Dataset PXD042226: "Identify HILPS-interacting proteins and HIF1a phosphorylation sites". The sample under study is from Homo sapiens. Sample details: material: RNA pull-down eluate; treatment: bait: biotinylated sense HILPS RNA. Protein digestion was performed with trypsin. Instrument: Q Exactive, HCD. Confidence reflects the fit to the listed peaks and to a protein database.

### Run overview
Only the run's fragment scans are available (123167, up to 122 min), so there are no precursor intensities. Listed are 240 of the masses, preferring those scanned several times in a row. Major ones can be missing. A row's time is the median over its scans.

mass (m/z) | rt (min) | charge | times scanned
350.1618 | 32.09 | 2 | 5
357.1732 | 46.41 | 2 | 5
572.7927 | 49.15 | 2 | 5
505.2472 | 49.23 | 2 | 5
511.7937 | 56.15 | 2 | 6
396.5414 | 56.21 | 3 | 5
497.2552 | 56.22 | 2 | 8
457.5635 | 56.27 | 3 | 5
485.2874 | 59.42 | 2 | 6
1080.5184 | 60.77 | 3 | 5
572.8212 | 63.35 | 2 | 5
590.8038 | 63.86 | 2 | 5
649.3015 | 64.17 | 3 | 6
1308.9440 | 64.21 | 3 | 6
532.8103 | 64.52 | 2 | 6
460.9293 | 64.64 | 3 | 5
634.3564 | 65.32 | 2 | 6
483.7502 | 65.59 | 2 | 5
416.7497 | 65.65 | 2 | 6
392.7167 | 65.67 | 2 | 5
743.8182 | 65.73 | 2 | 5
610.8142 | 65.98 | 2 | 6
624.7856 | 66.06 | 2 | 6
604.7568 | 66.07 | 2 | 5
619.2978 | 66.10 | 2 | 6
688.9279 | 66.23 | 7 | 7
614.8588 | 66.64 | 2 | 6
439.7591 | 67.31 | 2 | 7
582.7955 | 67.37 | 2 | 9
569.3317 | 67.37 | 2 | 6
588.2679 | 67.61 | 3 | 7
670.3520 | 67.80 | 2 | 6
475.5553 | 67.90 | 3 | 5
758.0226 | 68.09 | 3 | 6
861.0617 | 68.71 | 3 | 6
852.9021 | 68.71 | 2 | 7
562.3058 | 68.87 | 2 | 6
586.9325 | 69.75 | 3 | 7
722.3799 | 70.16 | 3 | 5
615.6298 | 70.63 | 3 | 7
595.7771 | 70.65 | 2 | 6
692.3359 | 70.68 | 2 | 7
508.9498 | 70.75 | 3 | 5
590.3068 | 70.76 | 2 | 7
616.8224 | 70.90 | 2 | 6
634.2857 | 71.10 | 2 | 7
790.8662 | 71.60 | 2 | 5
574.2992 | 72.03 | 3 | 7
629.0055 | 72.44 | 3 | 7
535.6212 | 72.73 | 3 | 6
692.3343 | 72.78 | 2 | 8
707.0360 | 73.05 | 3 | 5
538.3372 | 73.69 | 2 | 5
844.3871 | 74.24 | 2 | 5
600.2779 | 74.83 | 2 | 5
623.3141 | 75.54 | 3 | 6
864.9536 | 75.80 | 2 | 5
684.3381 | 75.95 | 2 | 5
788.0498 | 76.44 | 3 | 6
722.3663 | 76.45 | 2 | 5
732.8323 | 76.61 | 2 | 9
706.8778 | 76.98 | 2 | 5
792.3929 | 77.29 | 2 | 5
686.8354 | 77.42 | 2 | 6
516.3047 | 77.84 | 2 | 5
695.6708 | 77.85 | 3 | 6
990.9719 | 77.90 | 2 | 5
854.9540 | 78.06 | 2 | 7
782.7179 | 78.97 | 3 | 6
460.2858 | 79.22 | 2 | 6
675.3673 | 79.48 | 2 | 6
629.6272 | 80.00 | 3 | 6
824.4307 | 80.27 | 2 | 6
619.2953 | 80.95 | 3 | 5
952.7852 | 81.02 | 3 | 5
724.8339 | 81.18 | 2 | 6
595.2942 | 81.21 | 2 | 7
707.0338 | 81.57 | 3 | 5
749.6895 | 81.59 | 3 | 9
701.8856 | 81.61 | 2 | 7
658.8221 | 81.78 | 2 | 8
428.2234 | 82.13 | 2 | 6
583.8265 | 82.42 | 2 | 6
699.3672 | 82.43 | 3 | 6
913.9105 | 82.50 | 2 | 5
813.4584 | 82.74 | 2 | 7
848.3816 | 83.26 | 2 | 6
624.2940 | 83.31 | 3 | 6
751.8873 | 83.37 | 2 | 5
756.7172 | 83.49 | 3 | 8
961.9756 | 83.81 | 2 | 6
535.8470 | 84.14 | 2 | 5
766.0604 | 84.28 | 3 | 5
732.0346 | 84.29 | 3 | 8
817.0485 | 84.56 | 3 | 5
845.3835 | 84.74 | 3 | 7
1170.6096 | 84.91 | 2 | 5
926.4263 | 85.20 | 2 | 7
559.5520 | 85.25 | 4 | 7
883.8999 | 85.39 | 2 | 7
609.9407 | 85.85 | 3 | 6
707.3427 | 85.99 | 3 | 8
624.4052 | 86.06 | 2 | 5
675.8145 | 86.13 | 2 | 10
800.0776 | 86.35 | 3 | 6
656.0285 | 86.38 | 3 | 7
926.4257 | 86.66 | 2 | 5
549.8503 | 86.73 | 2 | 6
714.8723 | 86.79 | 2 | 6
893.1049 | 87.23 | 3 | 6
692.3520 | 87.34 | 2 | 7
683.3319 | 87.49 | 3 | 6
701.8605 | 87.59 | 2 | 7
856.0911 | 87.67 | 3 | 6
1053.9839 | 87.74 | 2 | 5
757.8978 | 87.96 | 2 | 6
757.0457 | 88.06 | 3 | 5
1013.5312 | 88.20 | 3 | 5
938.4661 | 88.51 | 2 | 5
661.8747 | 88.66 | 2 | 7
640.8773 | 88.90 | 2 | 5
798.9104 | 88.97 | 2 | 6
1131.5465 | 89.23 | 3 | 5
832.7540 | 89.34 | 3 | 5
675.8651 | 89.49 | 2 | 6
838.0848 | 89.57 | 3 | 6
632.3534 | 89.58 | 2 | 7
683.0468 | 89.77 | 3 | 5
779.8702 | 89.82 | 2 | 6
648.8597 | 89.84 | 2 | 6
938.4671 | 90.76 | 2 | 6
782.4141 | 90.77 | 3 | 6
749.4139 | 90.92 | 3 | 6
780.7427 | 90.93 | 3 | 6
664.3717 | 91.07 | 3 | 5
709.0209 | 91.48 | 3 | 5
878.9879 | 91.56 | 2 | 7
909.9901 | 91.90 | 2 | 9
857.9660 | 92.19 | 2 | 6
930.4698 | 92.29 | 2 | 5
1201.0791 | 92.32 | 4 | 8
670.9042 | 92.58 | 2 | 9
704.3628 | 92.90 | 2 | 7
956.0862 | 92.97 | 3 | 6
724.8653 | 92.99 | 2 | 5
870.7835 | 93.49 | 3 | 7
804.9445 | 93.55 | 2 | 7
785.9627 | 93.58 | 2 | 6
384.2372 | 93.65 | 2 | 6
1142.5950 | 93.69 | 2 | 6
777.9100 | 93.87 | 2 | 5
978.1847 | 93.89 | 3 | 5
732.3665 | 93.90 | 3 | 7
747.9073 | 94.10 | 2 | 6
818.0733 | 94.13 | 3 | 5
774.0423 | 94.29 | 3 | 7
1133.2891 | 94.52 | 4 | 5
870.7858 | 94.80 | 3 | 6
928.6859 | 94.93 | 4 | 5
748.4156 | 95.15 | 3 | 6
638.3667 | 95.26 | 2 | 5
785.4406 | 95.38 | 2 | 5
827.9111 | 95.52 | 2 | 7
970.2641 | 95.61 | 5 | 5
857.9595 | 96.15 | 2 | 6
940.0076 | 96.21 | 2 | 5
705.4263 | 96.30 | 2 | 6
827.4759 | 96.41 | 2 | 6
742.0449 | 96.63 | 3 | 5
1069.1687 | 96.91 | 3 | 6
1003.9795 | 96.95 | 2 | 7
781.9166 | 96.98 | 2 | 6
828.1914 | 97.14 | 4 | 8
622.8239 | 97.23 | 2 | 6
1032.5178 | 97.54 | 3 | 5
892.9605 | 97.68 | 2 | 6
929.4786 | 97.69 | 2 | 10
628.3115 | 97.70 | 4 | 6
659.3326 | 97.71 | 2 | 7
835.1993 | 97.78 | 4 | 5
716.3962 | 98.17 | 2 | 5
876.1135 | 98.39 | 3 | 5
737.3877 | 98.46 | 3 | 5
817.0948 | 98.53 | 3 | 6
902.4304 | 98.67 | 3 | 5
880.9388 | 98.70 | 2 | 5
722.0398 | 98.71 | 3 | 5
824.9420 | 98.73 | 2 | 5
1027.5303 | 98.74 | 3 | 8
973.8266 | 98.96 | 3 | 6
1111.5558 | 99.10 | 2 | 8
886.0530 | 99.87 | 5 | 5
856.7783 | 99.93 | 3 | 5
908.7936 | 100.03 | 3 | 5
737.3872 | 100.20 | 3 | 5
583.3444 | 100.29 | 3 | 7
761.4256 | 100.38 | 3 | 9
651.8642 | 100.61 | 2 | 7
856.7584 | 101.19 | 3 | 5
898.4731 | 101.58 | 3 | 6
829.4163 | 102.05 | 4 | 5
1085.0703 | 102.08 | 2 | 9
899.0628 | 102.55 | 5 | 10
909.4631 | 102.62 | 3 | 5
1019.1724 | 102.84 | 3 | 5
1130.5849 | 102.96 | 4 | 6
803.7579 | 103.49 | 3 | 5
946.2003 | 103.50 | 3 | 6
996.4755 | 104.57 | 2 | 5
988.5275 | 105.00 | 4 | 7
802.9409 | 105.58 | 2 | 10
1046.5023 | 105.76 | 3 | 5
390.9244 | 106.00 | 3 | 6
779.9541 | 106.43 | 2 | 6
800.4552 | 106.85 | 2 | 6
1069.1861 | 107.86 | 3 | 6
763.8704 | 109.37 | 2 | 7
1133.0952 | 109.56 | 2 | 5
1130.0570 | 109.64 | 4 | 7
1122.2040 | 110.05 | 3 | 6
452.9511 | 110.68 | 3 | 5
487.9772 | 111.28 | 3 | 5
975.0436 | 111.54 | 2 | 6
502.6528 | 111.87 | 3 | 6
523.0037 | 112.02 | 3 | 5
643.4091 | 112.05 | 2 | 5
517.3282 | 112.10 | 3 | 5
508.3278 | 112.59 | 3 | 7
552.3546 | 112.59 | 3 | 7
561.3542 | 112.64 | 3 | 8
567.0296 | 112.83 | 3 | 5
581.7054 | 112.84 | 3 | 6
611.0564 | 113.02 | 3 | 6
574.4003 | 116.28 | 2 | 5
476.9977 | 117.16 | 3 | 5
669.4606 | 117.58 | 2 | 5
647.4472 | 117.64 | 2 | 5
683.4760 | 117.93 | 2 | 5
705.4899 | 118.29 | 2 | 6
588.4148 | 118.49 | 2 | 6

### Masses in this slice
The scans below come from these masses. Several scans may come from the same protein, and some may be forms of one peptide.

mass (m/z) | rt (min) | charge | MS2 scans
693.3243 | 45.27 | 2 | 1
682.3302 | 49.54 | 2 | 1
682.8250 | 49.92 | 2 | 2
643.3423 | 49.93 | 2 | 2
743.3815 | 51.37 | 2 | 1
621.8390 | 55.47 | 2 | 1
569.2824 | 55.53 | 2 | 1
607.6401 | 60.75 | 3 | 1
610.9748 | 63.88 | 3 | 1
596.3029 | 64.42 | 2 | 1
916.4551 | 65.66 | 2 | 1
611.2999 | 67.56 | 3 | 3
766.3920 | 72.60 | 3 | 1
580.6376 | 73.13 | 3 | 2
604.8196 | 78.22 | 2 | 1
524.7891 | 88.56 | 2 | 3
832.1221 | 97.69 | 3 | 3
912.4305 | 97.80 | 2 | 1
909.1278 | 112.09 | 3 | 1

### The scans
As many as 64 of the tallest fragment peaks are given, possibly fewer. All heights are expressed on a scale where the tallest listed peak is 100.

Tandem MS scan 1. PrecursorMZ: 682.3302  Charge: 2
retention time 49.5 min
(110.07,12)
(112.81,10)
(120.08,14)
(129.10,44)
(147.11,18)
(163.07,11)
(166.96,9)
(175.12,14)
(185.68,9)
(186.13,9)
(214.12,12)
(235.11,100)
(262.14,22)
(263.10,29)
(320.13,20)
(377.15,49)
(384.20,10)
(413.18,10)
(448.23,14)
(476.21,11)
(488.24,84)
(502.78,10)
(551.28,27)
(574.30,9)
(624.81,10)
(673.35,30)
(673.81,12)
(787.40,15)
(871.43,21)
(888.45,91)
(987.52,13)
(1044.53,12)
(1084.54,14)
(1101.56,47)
Identified fragments:
147.11 → y1 +K
262.14 → y2 +D
488.24 → y4 +PE
673.35 → y6 +GK
787.40 → y7 +N
888.45 → y8 +T
987.52 → y9 +V
1044.53 → y10 +G
1101.56 → y11 +G
551.28 → y11++
624.81 → y12++ +F
263.10 → b2 +DF
320.13 → b3 +G
377.15 → b4 +G
476.21 → b5 +V
129.10 → y1-H2O
871.43 → y8-NH3
1084.54 → y11-NH3
235.11 → a2
673.81 → precursor-NH3++
186.13 → int GK
214.12 → int GGV
120.08 → F immonium
Possible sequences:
- DFGGVTNGKPEDK: near certain, 99%
From: Complex I assembly factor ACAD9, mitochondrial (ACAD9, Q9H845)

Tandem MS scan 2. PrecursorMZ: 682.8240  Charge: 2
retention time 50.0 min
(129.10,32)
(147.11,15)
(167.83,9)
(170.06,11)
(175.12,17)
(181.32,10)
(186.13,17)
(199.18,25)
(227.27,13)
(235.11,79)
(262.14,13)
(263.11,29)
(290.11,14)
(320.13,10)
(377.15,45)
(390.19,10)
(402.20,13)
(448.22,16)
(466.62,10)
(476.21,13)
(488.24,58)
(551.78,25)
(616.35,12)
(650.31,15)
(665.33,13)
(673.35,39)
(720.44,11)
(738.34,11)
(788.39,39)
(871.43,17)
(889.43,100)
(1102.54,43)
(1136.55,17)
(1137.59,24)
Relative to scan 1, the neutral mass is about 0.99 Da heavier. Recurring here: that scan's b2, b3, b4, b5, y1, y2, y4 and y6. Moved by the same mass, divided by the ion's charge: that scan's y7 to 788.39, y8 to 889.43, y11 to 1102.54, y11++ to 551.78.
Identified fragments:
147.11 → y1 +K
262.14 → y2 +D
488.24 → y4 +PE
673.35 → y6 +GK
788.39 → y7 +N[Deamidated]
889.43 → y8 +T
1102.54 → y11 +GGV
551.78 → y11++
263.11 → b2 +DF
320.13 → b3 +G
377.15 → b4 +G
476.21 → b5 +V
129.10 → y1-H2O
871.43 → y8-H2O
235.11 → a2
448.22 → a5
186.13 → int GK
402.20 → int TN[Deamidated]GK
Possible sequences:
- DFGGVTN[Deamidated]GKPEDK: near certain, 99%
From: Complex I assembly factor ACAD9, mitochondrial (ACAD9, Q9H845)

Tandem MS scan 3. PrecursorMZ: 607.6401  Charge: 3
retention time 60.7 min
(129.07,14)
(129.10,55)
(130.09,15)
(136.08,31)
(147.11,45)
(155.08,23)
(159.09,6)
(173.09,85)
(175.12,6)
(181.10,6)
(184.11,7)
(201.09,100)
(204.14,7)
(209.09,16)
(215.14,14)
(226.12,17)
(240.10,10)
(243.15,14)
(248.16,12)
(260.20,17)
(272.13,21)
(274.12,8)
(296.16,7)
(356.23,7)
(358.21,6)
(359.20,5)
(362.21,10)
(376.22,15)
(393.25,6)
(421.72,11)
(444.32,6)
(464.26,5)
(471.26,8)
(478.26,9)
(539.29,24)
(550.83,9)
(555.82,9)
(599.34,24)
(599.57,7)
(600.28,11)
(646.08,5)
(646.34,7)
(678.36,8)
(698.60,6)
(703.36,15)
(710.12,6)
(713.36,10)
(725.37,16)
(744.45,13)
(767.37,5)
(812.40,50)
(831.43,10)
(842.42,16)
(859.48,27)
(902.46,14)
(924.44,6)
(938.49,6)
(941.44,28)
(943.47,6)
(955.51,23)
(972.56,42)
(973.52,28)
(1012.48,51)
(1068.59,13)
Identified fragments:
147.11 → y1 +K
842.42 → y7
421.72 → y7++
955.51 → y8 +L
478.26 → y8++
1068.59 → y9 +L
129.10 → y1-H2O
130.09 → y1-NH3
240.10 → b2-H2O
Possible sequences:
- QEMM[Oxidation]SKLLAMENIHK picked at isotope +2: long shot, 35%
- QEM[Oxidation]MSKLLAMENIHK picked at isotope +2: long shot, 30%
From: Ninein (NIN, Q8N4C6), if the peptide is right

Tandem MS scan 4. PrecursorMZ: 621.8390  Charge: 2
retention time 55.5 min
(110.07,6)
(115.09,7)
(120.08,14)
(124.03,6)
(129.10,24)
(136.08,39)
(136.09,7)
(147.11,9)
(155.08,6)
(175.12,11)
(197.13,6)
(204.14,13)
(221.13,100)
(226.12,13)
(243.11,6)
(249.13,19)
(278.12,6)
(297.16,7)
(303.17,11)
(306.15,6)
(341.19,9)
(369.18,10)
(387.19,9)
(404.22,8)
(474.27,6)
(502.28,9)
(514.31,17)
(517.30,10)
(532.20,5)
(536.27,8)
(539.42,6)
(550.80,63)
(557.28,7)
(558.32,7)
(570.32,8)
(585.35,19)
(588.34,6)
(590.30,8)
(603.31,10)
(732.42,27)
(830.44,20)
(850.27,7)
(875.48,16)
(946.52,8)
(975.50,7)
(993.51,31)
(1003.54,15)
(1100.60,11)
Identified fragments:
175.12 → y1 +R
514.31 → y4 +PNK
585.35 → y5 +A
732.42 → y6 +F
875.48 → y7 +E[Methyl]
946.52 → y8 +A
1003.54 → y9 +G
502.28 → y9++
1100.60 → y10 +P
550.80 → y10++
297.16 → b4
115.09 → a2
226.12 → int APG
369.18 → int PGAE[Methyl]
120.08 → F immonium
Possible sequences:
- AAPGAE[Methyl]FAPNKR: very likely, 90%
From: Non-POU domain-containing octamer-binding protein (NONO, Q15233)

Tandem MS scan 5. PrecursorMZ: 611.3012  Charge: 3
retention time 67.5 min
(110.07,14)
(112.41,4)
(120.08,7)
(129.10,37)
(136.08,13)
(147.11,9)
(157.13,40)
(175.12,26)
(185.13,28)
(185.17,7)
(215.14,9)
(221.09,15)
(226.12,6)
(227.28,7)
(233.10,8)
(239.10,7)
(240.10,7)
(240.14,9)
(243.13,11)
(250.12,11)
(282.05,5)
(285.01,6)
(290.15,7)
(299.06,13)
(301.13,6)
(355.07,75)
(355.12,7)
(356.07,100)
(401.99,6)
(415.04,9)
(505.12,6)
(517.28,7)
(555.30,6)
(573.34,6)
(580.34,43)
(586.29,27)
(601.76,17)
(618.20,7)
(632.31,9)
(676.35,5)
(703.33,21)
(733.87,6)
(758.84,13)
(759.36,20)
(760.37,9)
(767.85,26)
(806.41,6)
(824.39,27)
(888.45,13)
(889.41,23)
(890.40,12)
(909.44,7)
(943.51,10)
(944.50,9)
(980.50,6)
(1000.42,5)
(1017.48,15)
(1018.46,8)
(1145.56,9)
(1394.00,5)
Identified fragments:
175.12 → y1 +R
290.15 → y2 +D
517.28 → y4 +QV
632.31 → y5 +D
760.37 → y6 +Q
889.41 → y7 +Q[Deamidated]
1017.48 → y8 +Q
1145.56 → y9 +K
703.33 → y11++ +ME
767.85 → y12++ +E
824.39 → y13++ +I
185.13 → b2 +AL
943.51 → b8
1000.42 → y8-NH3
758.84 → y12-H2O++
157.13 → a2
Possible sequences:
- ALIEMEKQQ[Deamidated]QDQVDR: very likely, 90%
- ALIEMEKQQQ[Deamidated]DQVDR: long shot, 5%
From: Non-POU domain-containing octamer-binding protein (NONO, Q15233)

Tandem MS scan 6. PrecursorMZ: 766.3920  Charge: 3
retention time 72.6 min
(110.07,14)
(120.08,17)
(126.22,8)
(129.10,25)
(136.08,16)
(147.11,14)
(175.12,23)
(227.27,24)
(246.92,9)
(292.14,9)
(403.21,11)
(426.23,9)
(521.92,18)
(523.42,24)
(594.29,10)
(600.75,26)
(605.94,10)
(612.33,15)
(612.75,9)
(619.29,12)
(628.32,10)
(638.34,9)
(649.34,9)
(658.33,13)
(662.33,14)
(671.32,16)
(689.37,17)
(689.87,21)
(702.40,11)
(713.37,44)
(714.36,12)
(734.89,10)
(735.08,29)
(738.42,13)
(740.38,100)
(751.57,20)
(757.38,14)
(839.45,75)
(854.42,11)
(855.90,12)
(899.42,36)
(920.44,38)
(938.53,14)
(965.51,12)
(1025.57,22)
Identified fragments:
175.12 → y1 +R
426.23 → y4 +GGH
612.33 → y6 +SV
740.38 → y8 +GA
839.45 → y9 +V
938.53 → y10 +V
1025.57 → y11 +S
689.37 → y15++
757.38 → b7
920.44 → b8 +Y
671.32 → b13-H2O++
110.07 → H immonium
136.08 → Y immonium
689.87 → y15++ isotope
Possible sequences:
- SPLDKDTYPPSASVVGASVGGHR: very likely, 90%
From: RNA-binding protein 15 (RBM15, Q96T37)

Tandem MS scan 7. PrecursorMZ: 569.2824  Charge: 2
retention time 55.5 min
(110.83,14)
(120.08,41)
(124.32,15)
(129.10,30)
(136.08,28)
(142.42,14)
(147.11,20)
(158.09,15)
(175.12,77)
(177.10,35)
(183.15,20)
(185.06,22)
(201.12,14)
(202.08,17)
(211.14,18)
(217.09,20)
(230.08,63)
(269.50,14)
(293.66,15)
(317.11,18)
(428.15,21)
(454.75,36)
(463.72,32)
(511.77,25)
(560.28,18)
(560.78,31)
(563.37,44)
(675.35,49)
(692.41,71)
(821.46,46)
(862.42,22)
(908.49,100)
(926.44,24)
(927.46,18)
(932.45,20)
Identified fragments:
175.12 → y1 +R
563.37 → y4 +FLK
692.41 → y5 +E
821.46 → y6 +E
908.49 → y7 +S
454.75 → y7++
511.77 → y8++ +N
230.08 → b2 +DN
317.11 → b3 +S
158.09 → y1-NH3
428.15 → b4-H2O
202.08 → a2
560.28 → precursor-H2O++
560.78 → precursor-NH3++
217.09 → int SE
120.08 → F immonium
Possible sequences:
- DNSEEFLKR: near certain, 99%
From: Ataxin-2 (ATXN2, Q99700)

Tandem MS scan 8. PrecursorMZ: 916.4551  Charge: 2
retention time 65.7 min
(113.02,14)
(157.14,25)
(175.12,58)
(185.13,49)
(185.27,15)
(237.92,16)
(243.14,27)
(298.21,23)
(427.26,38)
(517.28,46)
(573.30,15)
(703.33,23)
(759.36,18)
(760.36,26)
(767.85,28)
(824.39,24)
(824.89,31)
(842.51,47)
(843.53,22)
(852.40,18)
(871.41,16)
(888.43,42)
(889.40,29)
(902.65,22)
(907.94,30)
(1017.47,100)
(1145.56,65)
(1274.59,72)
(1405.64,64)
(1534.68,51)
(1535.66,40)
Same neutral mass as scan 5, at another charge, but 2 min earlier. The peaks in common include that scan's y4, y6, y7, y8, y9, y11++, y12++ and y13++.
Identified fragments:
175.12 → y1 +R
517.28 → y4 +QVD
760.36 → y6 +QD
889.40 → y7 +Q[Deamidated]
1017.47 → y8 +Q
1145.56 → y9 +K
1274.59 → y10 +E
1405.64 → y11 +M
703.33 → y11++
1534.68 → y12 +E
767.85 → y12++
824.39 → y13++ +I
185.13 → b2 +AL
298.21 → b3 +I
427.26 → b4 +E
871.41 → y7-H2O
157.14 → a2
907.94 → precursor-NH3++
243.14 → int IE
824.89 → y13++ isotope
Possible sequences:
- ALIEMEKQQ[Deamidated]QDQVDR: toss-up, 50%
- ALIEMEKQ[Deamidated]QQDQVDR: toss-up, 45%
From: Non-POU domain-containing octamer-binding protein (NONO, Q15233)

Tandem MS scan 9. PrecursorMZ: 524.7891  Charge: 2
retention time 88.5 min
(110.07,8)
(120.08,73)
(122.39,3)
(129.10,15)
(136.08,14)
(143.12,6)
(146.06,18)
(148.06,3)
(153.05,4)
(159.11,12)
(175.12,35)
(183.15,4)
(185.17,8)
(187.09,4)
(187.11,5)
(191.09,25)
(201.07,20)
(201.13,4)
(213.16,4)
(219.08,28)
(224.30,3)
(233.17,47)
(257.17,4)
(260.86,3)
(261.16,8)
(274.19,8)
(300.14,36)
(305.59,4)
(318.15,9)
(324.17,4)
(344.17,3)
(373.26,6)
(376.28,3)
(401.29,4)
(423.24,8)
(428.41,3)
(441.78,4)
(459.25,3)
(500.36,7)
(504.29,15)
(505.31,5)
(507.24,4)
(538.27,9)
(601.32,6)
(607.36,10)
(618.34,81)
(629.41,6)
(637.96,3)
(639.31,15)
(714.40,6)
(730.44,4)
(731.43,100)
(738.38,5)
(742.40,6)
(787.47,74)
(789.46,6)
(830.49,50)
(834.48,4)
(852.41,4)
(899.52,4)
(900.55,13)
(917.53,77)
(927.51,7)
Identified fragments:
175.12 → y1 +R
274.19 → y2 +V
373.26 → y3 +V
504.29 → y4 +M
618.34 → y5 +N
731.43 → y6 +L
830.49 → y7 +V
917.53 → y8 +S
219.08 → b2 +MS
318.15 → b3 +V
257.17 → y2-NH3
601.32 → y5-NH3
714.40 → y6-NH3
899.52 → y8-H2O
201.07 → b2-H2O
300.14 → b3-H2O
191.09 → a2
159.11 → int SV-CO
185.17 → int VL-CO
187.11 → int SV
213.16 → int VL
Possible sequences:
- MSVLNMVVR: near certain, 99%
From: Pre-rRNA-processing protein TSR1 homolog (TSR1, Q2NL82)

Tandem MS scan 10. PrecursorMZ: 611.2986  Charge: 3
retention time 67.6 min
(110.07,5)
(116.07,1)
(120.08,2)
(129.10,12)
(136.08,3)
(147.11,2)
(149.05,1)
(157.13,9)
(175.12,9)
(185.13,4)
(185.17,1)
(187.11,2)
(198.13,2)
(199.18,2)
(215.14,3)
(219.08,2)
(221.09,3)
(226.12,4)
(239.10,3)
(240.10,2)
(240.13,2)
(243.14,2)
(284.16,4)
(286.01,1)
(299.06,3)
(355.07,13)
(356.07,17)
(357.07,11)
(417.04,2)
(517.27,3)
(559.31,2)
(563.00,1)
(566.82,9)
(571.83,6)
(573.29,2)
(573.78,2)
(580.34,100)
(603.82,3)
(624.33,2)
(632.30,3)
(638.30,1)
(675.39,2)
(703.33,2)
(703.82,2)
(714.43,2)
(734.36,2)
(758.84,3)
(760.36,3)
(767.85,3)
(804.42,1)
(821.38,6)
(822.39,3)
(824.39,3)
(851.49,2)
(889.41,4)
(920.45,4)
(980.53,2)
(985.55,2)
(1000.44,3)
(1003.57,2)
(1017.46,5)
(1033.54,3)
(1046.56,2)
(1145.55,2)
The same precursor as scan 5 and at about the same time. Shared peaks include that scan's y5, y6, y7, y8, y9, y11++, y12++ and y13++.
Identified fragments:
175.12 → y1 +R
517.27 → y4 +QVD
632.30 → y5 +D
760.36 → y6 +Q
889.41 → y7 +Q[Deamidated]
1017.46 → y8 +Q
1145.55 → y9 +K
573.29 → y9++
703.33 → y11++ +ME
767.85 → y12++ +E
824.39 → y13++ +I
185.13 → b2 +AL
1000.44 → y8-NH3
758.84 → y12-H2O++
157.13 → a2
Possible sequences:
- ALIEMEKQQ[Deamidated]QDQVDR: very likely, 85%
- ALIEMEKQQQ[Deamidated]DQVDR: long shot, 5%
- ALIEMEKQ[Deamidated]QQDQVDR: long shot, 5%
From: Non-POU domain-containing octamer-binding protein (NONO, Q15233)

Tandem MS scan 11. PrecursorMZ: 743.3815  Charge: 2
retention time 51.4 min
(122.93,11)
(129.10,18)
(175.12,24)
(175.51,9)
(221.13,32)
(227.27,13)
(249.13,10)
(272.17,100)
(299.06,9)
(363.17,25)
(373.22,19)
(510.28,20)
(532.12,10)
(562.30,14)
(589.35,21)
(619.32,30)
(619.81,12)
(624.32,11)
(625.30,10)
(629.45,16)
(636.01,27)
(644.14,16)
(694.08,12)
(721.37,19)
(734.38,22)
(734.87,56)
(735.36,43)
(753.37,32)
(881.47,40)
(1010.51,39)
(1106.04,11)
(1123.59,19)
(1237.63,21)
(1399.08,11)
Identified fragments:
175.12 → y1 +R
272.17 → y2 +P
373.22 → y3 +T
510.28 → y4 +H
624.32 → y5 +N
753.37 → y6 +Q[Deamidated]
881.47 → y7 +K
1010.51 → y8 +E
1123.59 → y9 +L
562.30 → y9++
1237.63 → y10 +N
619.32 → y10++
249.13 → b2 +TF
363.17 → b3 +N
735.36 → y6-H2O
221.13 → a2
734.38 → precursor-H2O++
734.87 → precursor-NH3++
Possible sequences:
- TFNLEKQ[Deamidated]NHTPR: likely, 70%
- TFNLEKQN[Deamidated]HTPR: long shot, 25%
From: Non-POU domain-containing octamer-binding protein (NONO, Q15233)

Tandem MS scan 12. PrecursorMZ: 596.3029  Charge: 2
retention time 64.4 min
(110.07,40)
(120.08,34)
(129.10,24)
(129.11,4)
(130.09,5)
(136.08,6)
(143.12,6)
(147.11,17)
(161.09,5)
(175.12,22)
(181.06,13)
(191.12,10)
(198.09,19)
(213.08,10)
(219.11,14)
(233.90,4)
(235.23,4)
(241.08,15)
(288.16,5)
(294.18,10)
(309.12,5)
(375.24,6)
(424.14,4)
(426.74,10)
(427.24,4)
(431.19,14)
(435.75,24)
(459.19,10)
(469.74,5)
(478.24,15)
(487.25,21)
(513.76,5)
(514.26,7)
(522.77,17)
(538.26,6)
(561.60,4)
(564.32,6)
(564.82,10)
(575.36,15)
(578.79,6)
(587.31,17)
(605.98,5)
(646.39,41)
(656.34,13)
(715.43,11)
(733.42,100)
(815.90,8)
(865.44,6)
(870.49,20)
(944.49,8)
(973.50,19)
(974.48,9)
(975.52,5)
Identified fragments:
175.12 → y1 +R
375.24 → y3 +TV
575.36 → y5 +SL
646.39 → y6 +A
733.42 → y7 +S
870.49 → y8 +H
435.75 → y8++
973.50 → y9 +C
487.25 → y9++
522.77 → y10++ +A
219.11 → b2 +FA
459.19 → b4 +CH
426.74 → y8-H2O++
427.24 → y8-NH3++
478.24 → y9-H2O++
513.76 → y10-H2O++
514.26 → y10-NH3++
191.12 → a2
431.19 → a4
587.31 → precursor-H2O++
213.08 → int CH-CO
241.08 → int CH
110.07 → H immonium
120.08 → F immonium
129.11 → R immonium
Possible sequences:
- FACHSASLTVR: near certain, 99%
From: Non-POU domain-containing octamer-binding protein (NONO, Q15233)

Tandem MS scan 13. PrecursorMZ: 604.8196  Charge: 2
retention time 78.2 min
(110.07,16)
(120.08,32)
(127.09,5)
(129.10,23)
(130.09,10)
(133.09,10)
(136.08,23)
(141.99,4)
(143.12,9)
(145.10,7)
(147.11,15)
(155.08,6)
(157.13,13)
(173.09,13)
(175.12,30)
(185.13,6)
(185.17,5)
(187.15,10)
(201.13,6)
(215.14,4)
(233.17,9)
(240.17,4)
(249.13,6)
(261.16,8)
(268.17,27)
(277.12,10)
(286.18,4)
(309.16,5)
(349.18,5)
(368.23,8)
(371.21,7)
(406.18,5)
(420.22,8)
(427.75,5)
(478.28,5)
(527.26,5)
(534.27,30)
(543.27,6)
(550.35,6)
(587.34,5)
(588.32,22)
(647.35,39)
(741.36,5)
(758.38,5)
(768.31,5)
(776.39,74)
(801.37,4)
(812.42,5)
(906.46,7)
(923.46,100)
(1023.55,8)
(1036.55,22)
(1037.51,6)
Identified fragments:
175.12 → y1 +R
349.18 → y3 +SS
420.22 → y4 +A
534.27 → y5 +N
647.35 → y6 +I
776.39 → y7 +E
923.46 → y8 +F
1036.55 → y9 +I
173.09 → b2 +AT
286.18 → b3 +I
758.38 → y7-H2O
155.08 → b2-H2O
268.17 → b3-H2O
145.10 → a2
187.15 → int TI-CO
215.14 → int TI
233.17 → int IF-CO
249.13 → int FE-CO
261.16 → int IF
277.12 → int FE
120.08 → F immonium
Possible sequences:
- ATIFEINASSR: near certain, 99%
From: ATP-dependent RNA helicase DDX54 (DDX54, Q8TDD1)

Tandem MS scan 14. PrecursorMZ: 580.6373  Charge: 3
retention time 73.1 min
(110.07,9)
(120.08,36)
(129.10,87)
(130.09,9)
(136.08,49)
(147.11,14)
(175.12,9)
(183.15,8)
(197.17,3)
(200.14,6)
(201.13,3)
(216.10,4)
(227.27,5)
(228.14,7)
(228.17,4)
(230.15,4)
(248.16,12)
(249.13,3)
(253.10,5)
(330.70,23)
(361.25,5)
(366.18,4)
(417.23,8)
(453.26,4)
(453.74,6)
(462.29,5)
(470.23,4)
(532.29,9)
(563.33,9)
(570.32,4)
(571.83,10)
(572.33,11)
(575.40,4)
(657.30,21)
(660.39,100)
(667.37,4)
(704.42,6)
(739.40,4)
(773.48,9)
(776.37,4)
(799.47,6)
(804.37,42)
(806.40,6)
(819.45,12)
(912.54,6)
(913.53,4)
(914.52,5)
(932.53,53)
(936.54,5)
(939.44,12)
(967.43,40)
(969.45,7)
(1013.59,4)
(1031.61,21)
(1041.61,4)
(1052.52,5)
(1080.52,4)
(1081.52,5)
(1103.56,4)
Identified fragments:
147.11 → y1 +K
563.33 → y4 +YRP
660.39 → y5 +P
330.70 → y5++
773.48 → y6 +I
936.54 → y7 +Y
657.30 → b5
804.37 → b6 +F
967.43 → b7 +Y
1080.52 → b8 +I
129.10 → y1-H2O
130.09 → y1-NH3
776.37 → a6
939.44 → a7
1052.52 → a8
417.23 → int PYR
120.08 → F immonium
136.08 → Y immonium
1081.52 → b8 isotope
Possible sequences:
- QRDQEFYIPYRPK: near certain, 99%
From: ATP-dependent RNA helicase DDX54 (DDX54, Q8TDD1)

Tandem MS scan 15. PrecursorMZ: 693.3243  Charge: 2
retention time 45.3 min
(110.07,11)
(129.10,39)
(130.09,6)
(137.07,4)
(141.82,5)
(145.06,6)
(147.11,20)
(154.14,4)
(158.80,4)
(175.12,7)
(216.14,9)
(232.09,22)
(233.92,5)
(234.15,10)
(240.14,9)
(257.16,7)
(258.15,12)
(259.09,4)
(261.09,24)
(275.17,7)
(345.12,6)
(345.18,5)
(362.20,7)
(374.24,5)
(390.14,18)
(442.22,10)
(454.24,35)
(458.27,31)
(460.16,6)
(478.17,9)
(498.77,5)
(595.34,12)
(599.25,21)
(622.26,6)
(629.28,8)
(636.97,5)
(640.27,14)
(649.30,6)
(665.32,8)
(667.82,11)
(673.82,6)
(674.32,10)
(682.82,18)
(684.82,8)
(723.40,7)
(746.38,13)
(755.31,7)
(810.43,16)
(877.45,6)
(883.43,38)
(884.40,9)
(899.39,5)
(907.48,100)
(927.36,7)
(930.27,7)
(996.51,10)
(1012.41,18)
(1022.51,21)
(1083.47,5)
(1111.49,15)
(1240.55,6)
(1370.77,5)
Identified fragments:
147.11 → y1 +K
275.17 → y2 +Q
374.24 → y3 +V
746.38 → y6 +N[Deamidated]QE
883.43 → y7 +H
442.22 → y7++
996.51 → y8 +L
498.77 → y8++
261.09 → b2 +ME
390.14 → b3 +E
640.27 → b5 +LH
755.31 → b6 +N[Deamidated]
1012.41 → b8 +QE
1111.49 → b9 +V
129.10 → y1-H2O
130.09 → y1-NH3
257.16 → y2-H2O
258.15 → y2-NH3
622.26 → b5-H2O
684.82 → precursor-NH3++
110.07 → H immonium
Possible sequences:
- MEELHN[Deamidated]QEVQK: likely, 75%
- MEELHNQ[Deamidated]EVQK: long shot, 20%
From: Non-POU domain-containing octamer-binding protein (NONO, Q15233)

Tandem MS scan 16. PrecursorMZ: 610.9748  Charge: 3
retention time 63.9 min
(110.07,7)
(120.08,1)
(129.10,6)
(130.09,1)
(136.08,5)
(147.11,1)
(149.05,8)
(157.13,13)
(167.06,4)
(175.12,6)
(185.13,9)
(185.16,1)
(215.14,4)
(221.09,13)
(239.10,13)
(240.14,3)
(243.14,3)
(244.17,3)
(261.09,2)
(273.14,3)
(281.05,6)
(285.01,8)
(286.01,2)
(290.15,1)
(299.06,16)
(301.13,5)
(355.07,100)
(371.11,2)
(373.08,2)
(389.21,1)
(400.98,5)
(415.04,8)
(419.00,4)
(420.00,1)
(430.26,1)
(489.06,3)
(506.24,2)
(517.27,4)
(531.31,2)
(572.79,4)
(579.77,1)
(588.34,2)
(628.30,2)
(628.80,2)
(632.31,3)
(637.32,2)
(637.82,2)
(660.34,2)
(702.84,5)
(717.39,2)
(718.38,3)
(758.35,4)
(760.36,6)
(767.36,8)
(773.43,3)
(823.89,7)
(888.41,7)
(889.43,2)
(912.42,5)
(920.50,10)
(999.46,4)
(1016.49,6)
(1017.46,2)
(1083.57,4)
Against scan 10, this peptide measures about 0.97 Da lighter. The peaks in common include scan 10's b2, y1, y4, y5 and y6. Shifted by that mass, divided by the ion's charge: scan 10's y8 to 1016.49, y9++ to 572.79, y11++ to 702.84, y12++ to 767.36, y13++ to 823.89.
Identified fragments:
175.12 → y1 +R
290.15 → y2 +D
389.21 → y3 +V
517.27 → y4 +Q
632.31 → y5 +D
760.36 → y6 +Q
888.41 → y7 +Q
1016.49 → y8 +Q
572.79 → y9++ +K
637.32 → y10++ +E
702.84 → y11++ +M
767.36 → y12++ +E
823.89 → y13++ +I
185.13 → b2 +AL
999.46 → y8-NH3
628.80 → y10-NH3++
758.35 → y12-H2O++
157.13 → a2
637.82 → y10++ isotope
Possible sequences:
- ALIEMEKQQQDQVDR: near certain, 99%
From: Non-POU domain-containing octamer-binding protein (NONO, Q15233)

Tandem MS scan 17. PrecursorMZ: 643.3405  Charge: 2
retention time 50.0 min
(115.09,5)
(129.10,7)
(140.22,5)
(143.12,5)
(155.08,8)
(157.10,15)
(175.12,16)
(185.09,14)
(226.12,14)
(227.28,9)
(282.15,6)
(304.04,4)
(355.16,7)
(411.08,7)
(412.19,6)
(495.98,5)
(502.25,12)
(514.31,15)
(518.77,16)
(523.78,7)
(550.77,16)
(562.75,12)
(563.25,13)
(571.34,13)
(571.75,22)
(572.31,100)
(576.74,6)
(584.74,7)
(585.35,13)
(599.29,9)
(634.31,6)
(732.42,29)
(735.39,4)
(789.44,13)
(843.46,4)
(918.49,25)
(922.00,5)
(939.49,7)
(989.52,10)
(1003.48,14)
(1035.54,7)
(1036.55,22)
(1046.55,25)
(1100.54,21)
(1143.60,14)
Against scan 4, the neutral mass is about 43.00 Da heavier. Recurring here: that scan's y1, y4, y5 and y6. Moved by the same mass, divided by the ion's charge: that scan's y7 to 918.49, y8 to 989.52, y9 to 1046.55, y9++ to 523.78, y10 to 1143.60.
Identified fragments:
175.12 → y1 +R
514.31 → y4 +PNK
585.35 → y5 +A
732.42 → y6 +F
918.49 → y7 +E[Carbamidomethyl]
989.52 → y8 +A
1046.55 → y9 +G
523.78 → y9++
1143.60 → y10 +P
572.31 → y10++
115.09 → a2
155.08 → int PG
226.12 → int APG
412.19 → int PGAE[Carbamidomethyl]
Possible sequences:
- AAPGAE[Carbamidomethyl]FAPNKR: likely, 70%
From: Non-POU domain-containing octamer-binding protein (NONO, Q15233), if the peptide is right

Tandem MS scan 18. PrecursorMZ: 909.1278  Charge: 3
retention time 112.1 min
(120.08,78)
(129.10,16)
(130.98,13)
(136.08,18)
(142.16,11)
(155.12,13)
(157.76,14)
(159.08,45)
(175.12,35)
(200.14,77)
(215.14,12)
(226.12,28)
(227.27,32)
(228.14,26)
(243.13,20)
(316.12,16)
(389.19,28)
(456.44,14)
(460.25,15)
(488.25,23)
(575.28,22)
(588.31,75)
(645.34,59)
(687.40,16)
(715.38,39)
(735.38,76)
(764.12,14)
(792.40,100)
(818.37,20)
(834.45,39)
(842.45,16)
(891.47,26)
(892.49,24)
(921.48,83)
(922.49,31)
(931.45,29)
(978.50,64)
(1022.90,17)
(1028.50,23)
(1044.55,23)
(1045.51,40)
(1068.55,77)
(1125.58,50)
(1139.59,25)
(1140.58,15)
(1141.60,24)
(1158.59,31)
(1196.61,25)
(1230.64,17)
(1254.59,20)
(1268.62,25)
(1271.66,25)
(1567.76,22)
Identified fragments:
175.12 → y1 +R
460.25 → y3 +VE[Carbamidomethyl]
588.31 → y4 +Q
645.34 → y5 +G
792.40 → y6 +F
891.47 → y7 +V
978.50 → y8 +S
1125.58 → y9 +F
1196.61 → y10 +A
1567.76 → y13 +LEE
228.14 → b2 +NL
715.38 → b6
1045.51 → b9 +SNE
1158.59 → b10 +L
1271.66 → b11 +L
1140.58 → b10-H2O
200.14 → a2
215.14 → int EL-CO
226.12 → int PQ
243.13 → int EL
389.19 → int PQY
488.25 → int PQYV
575.28 → int PQYVS
120.08 → F immonium
136.08 → Y immonium
Possible sequences:
- NLPQYVSNELLEEAFSVFGQVE[Carbamidomethyl]R: toss-up, 45%
- NLPQYVSNELLE[Carbamidomethyl]EAFSVFGQVER: long shot, 25%
From: Non-POU domain-containing octamer-binding protein (NONO, Q15233), if the peptide is right

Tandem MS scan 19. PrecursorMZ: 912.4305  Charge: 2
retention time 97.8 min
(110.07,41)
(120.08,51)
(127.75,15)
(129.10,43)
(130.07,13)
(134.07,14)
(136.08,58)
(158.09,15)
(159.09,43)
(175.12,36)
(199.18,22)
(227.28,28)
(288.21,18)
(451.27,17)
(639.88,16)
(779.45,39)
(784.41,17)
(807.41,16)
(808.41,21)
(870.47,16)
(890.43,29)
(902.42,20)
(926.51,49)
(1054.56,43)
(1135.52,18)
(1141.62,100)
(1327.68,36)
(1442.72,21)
Identified fragments:
175.12 → y1 +R
288.21 → y2 +L
451.27 → y3 +Y
779.45 → y6 +NTL
926.51 → y7 +F
1054.56 → y8 +Q
1141.62 → y9 +S
1327.68 → y10 +W
1442.72 → y11 +D
158.09 → y1-NH3
120.08 → F immonium
136.08 → Y immonium
159.09 → W immonium
Possible sequences:
- MSYDWSQFNTLYLR: near certain, 99%
From: Complex I intermediate-associated protein 30, mitochondrial (NDUFAF1, Q9Y375)

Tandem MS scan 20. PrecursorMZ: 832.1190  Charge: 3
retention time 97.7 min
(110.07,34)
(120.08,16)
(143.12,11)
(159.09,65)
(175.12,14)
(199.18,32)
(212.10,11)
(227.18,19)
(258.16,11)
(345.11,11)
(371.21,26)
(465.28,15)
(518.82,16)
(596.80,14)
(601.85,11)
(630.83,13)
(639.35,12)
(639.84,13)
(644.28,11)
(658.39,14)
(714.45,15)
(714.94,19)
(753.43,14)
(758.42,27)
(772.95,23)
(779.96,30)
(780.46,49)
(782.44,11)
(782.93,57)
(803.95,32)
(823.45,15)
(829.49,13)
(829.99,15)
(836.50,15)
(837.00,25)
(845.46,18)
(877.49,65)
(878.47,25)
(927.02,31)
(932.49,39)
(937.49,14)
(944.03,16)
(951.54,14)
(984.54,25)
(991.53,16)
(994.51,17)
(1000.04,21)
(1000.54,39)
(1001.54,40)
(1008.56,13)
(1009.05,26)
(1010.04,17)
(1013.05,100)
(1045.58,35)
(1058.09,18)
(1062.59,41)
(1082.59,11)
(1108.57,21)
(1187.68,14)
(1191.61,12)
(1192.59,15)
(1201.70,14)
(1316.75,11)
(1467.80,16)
Identified fragments:
175.12 → y1 +R
518.82 → y9++
753.43 → y14++
803.95 → y15++ +T
877.49 → y16++ +F
927.02 → y17++ +V
984.54 → y18++ +D
1013.05 → y19++ +G
1062.59 → y20++ +V
371.21 → b3 +LAW
1316.75 → y12-NH3
120.08 → F immonium
159.09 → W immonium
Possible sequences:
- LAWVGDVFTATPAEPRPLTSPLR: very likely, 90%
From: Protein PRRC2A (PRRC2A, P48634)

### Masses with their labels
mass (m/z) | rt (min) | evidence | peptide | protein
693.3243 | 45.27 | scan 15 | MEELHN[Deamidated]QEVQK (site uncertain) | NONO
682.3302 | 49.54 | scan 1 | DFGGVTNGKPEDK | ACAD9
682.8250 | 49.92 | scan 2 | DFGGVTN[Deamidated]GKPEDK | ACAD9
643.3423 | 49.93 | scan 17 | AAPGAE[Carbamidomethyl]FAPNKR (uncertain) | NONO, if the peptide is right
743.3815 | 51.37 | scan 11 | TFNLEKQ[Deamidated]NHTPR (site uncertain) | NONO
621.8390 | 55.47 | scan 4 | AAPGAE[Methyl]FAPNKR | NONO
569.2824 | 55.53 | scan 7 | DNSEEFLKR | ATXN2
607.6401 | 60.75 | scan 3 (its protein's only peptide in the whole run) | QEMM[Oxidation]SKLLAMENIHK picked at isotope +2 (only a guess) | NIN, if the peptide is right (rests on one peptide)
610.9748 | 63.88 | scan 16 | ALIEMEKQQQDQVDR | NONO
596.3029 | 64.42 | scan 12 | FACHSASLTVR | NONO
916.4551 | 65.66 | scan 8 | ALIEMEKQQ[Deamidated]QDQVDR (site uncertain) | NONO
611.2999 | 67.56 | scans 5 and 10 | ALIEMEKQQ[Deamidated]QDQVDR (site uncertain) | NONO
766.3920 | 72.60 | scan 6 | SPLDKDTYPPSASVVGASVGGHR | RBM15
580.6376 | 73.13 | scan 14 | QRDQEFYIPYRPK | DDX54
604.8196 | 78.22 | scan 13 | ATIFEINASSR | DDX54
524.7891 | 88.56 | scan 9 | MSVLNMVVR | TSR1
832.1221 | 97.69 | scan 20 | LAWVGDVFTATPAEPRPLTSPLR | PRRC2A
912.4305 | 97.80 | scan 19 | MSYDWSQFNTLYLR | NDUFAF1
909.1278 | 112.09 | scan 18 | NLPQYVSNELLEEAFSVFGQVE[Carbamidomethyl]R (only a guess) | NONO, if the peptide is right

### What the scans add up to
- Scans 4, 5, 8, 10, 11, 12, 15 and 16: 5 peptides of Non-POU domain-containing octamer-binding protein (NONO, Q15233). These scans cover residues 6-17, 143-153, 273-287, 326-336 and 457-468 of its 471 residues. Scans 17 and 18 may belong here too.
- Scans 13 and 14: 2 peptides of ATP-dependent RNA helicase DDX54 (DDX54, Q8TDD1). These scans cover residues 573-583 and 675-687 of its 881 residues.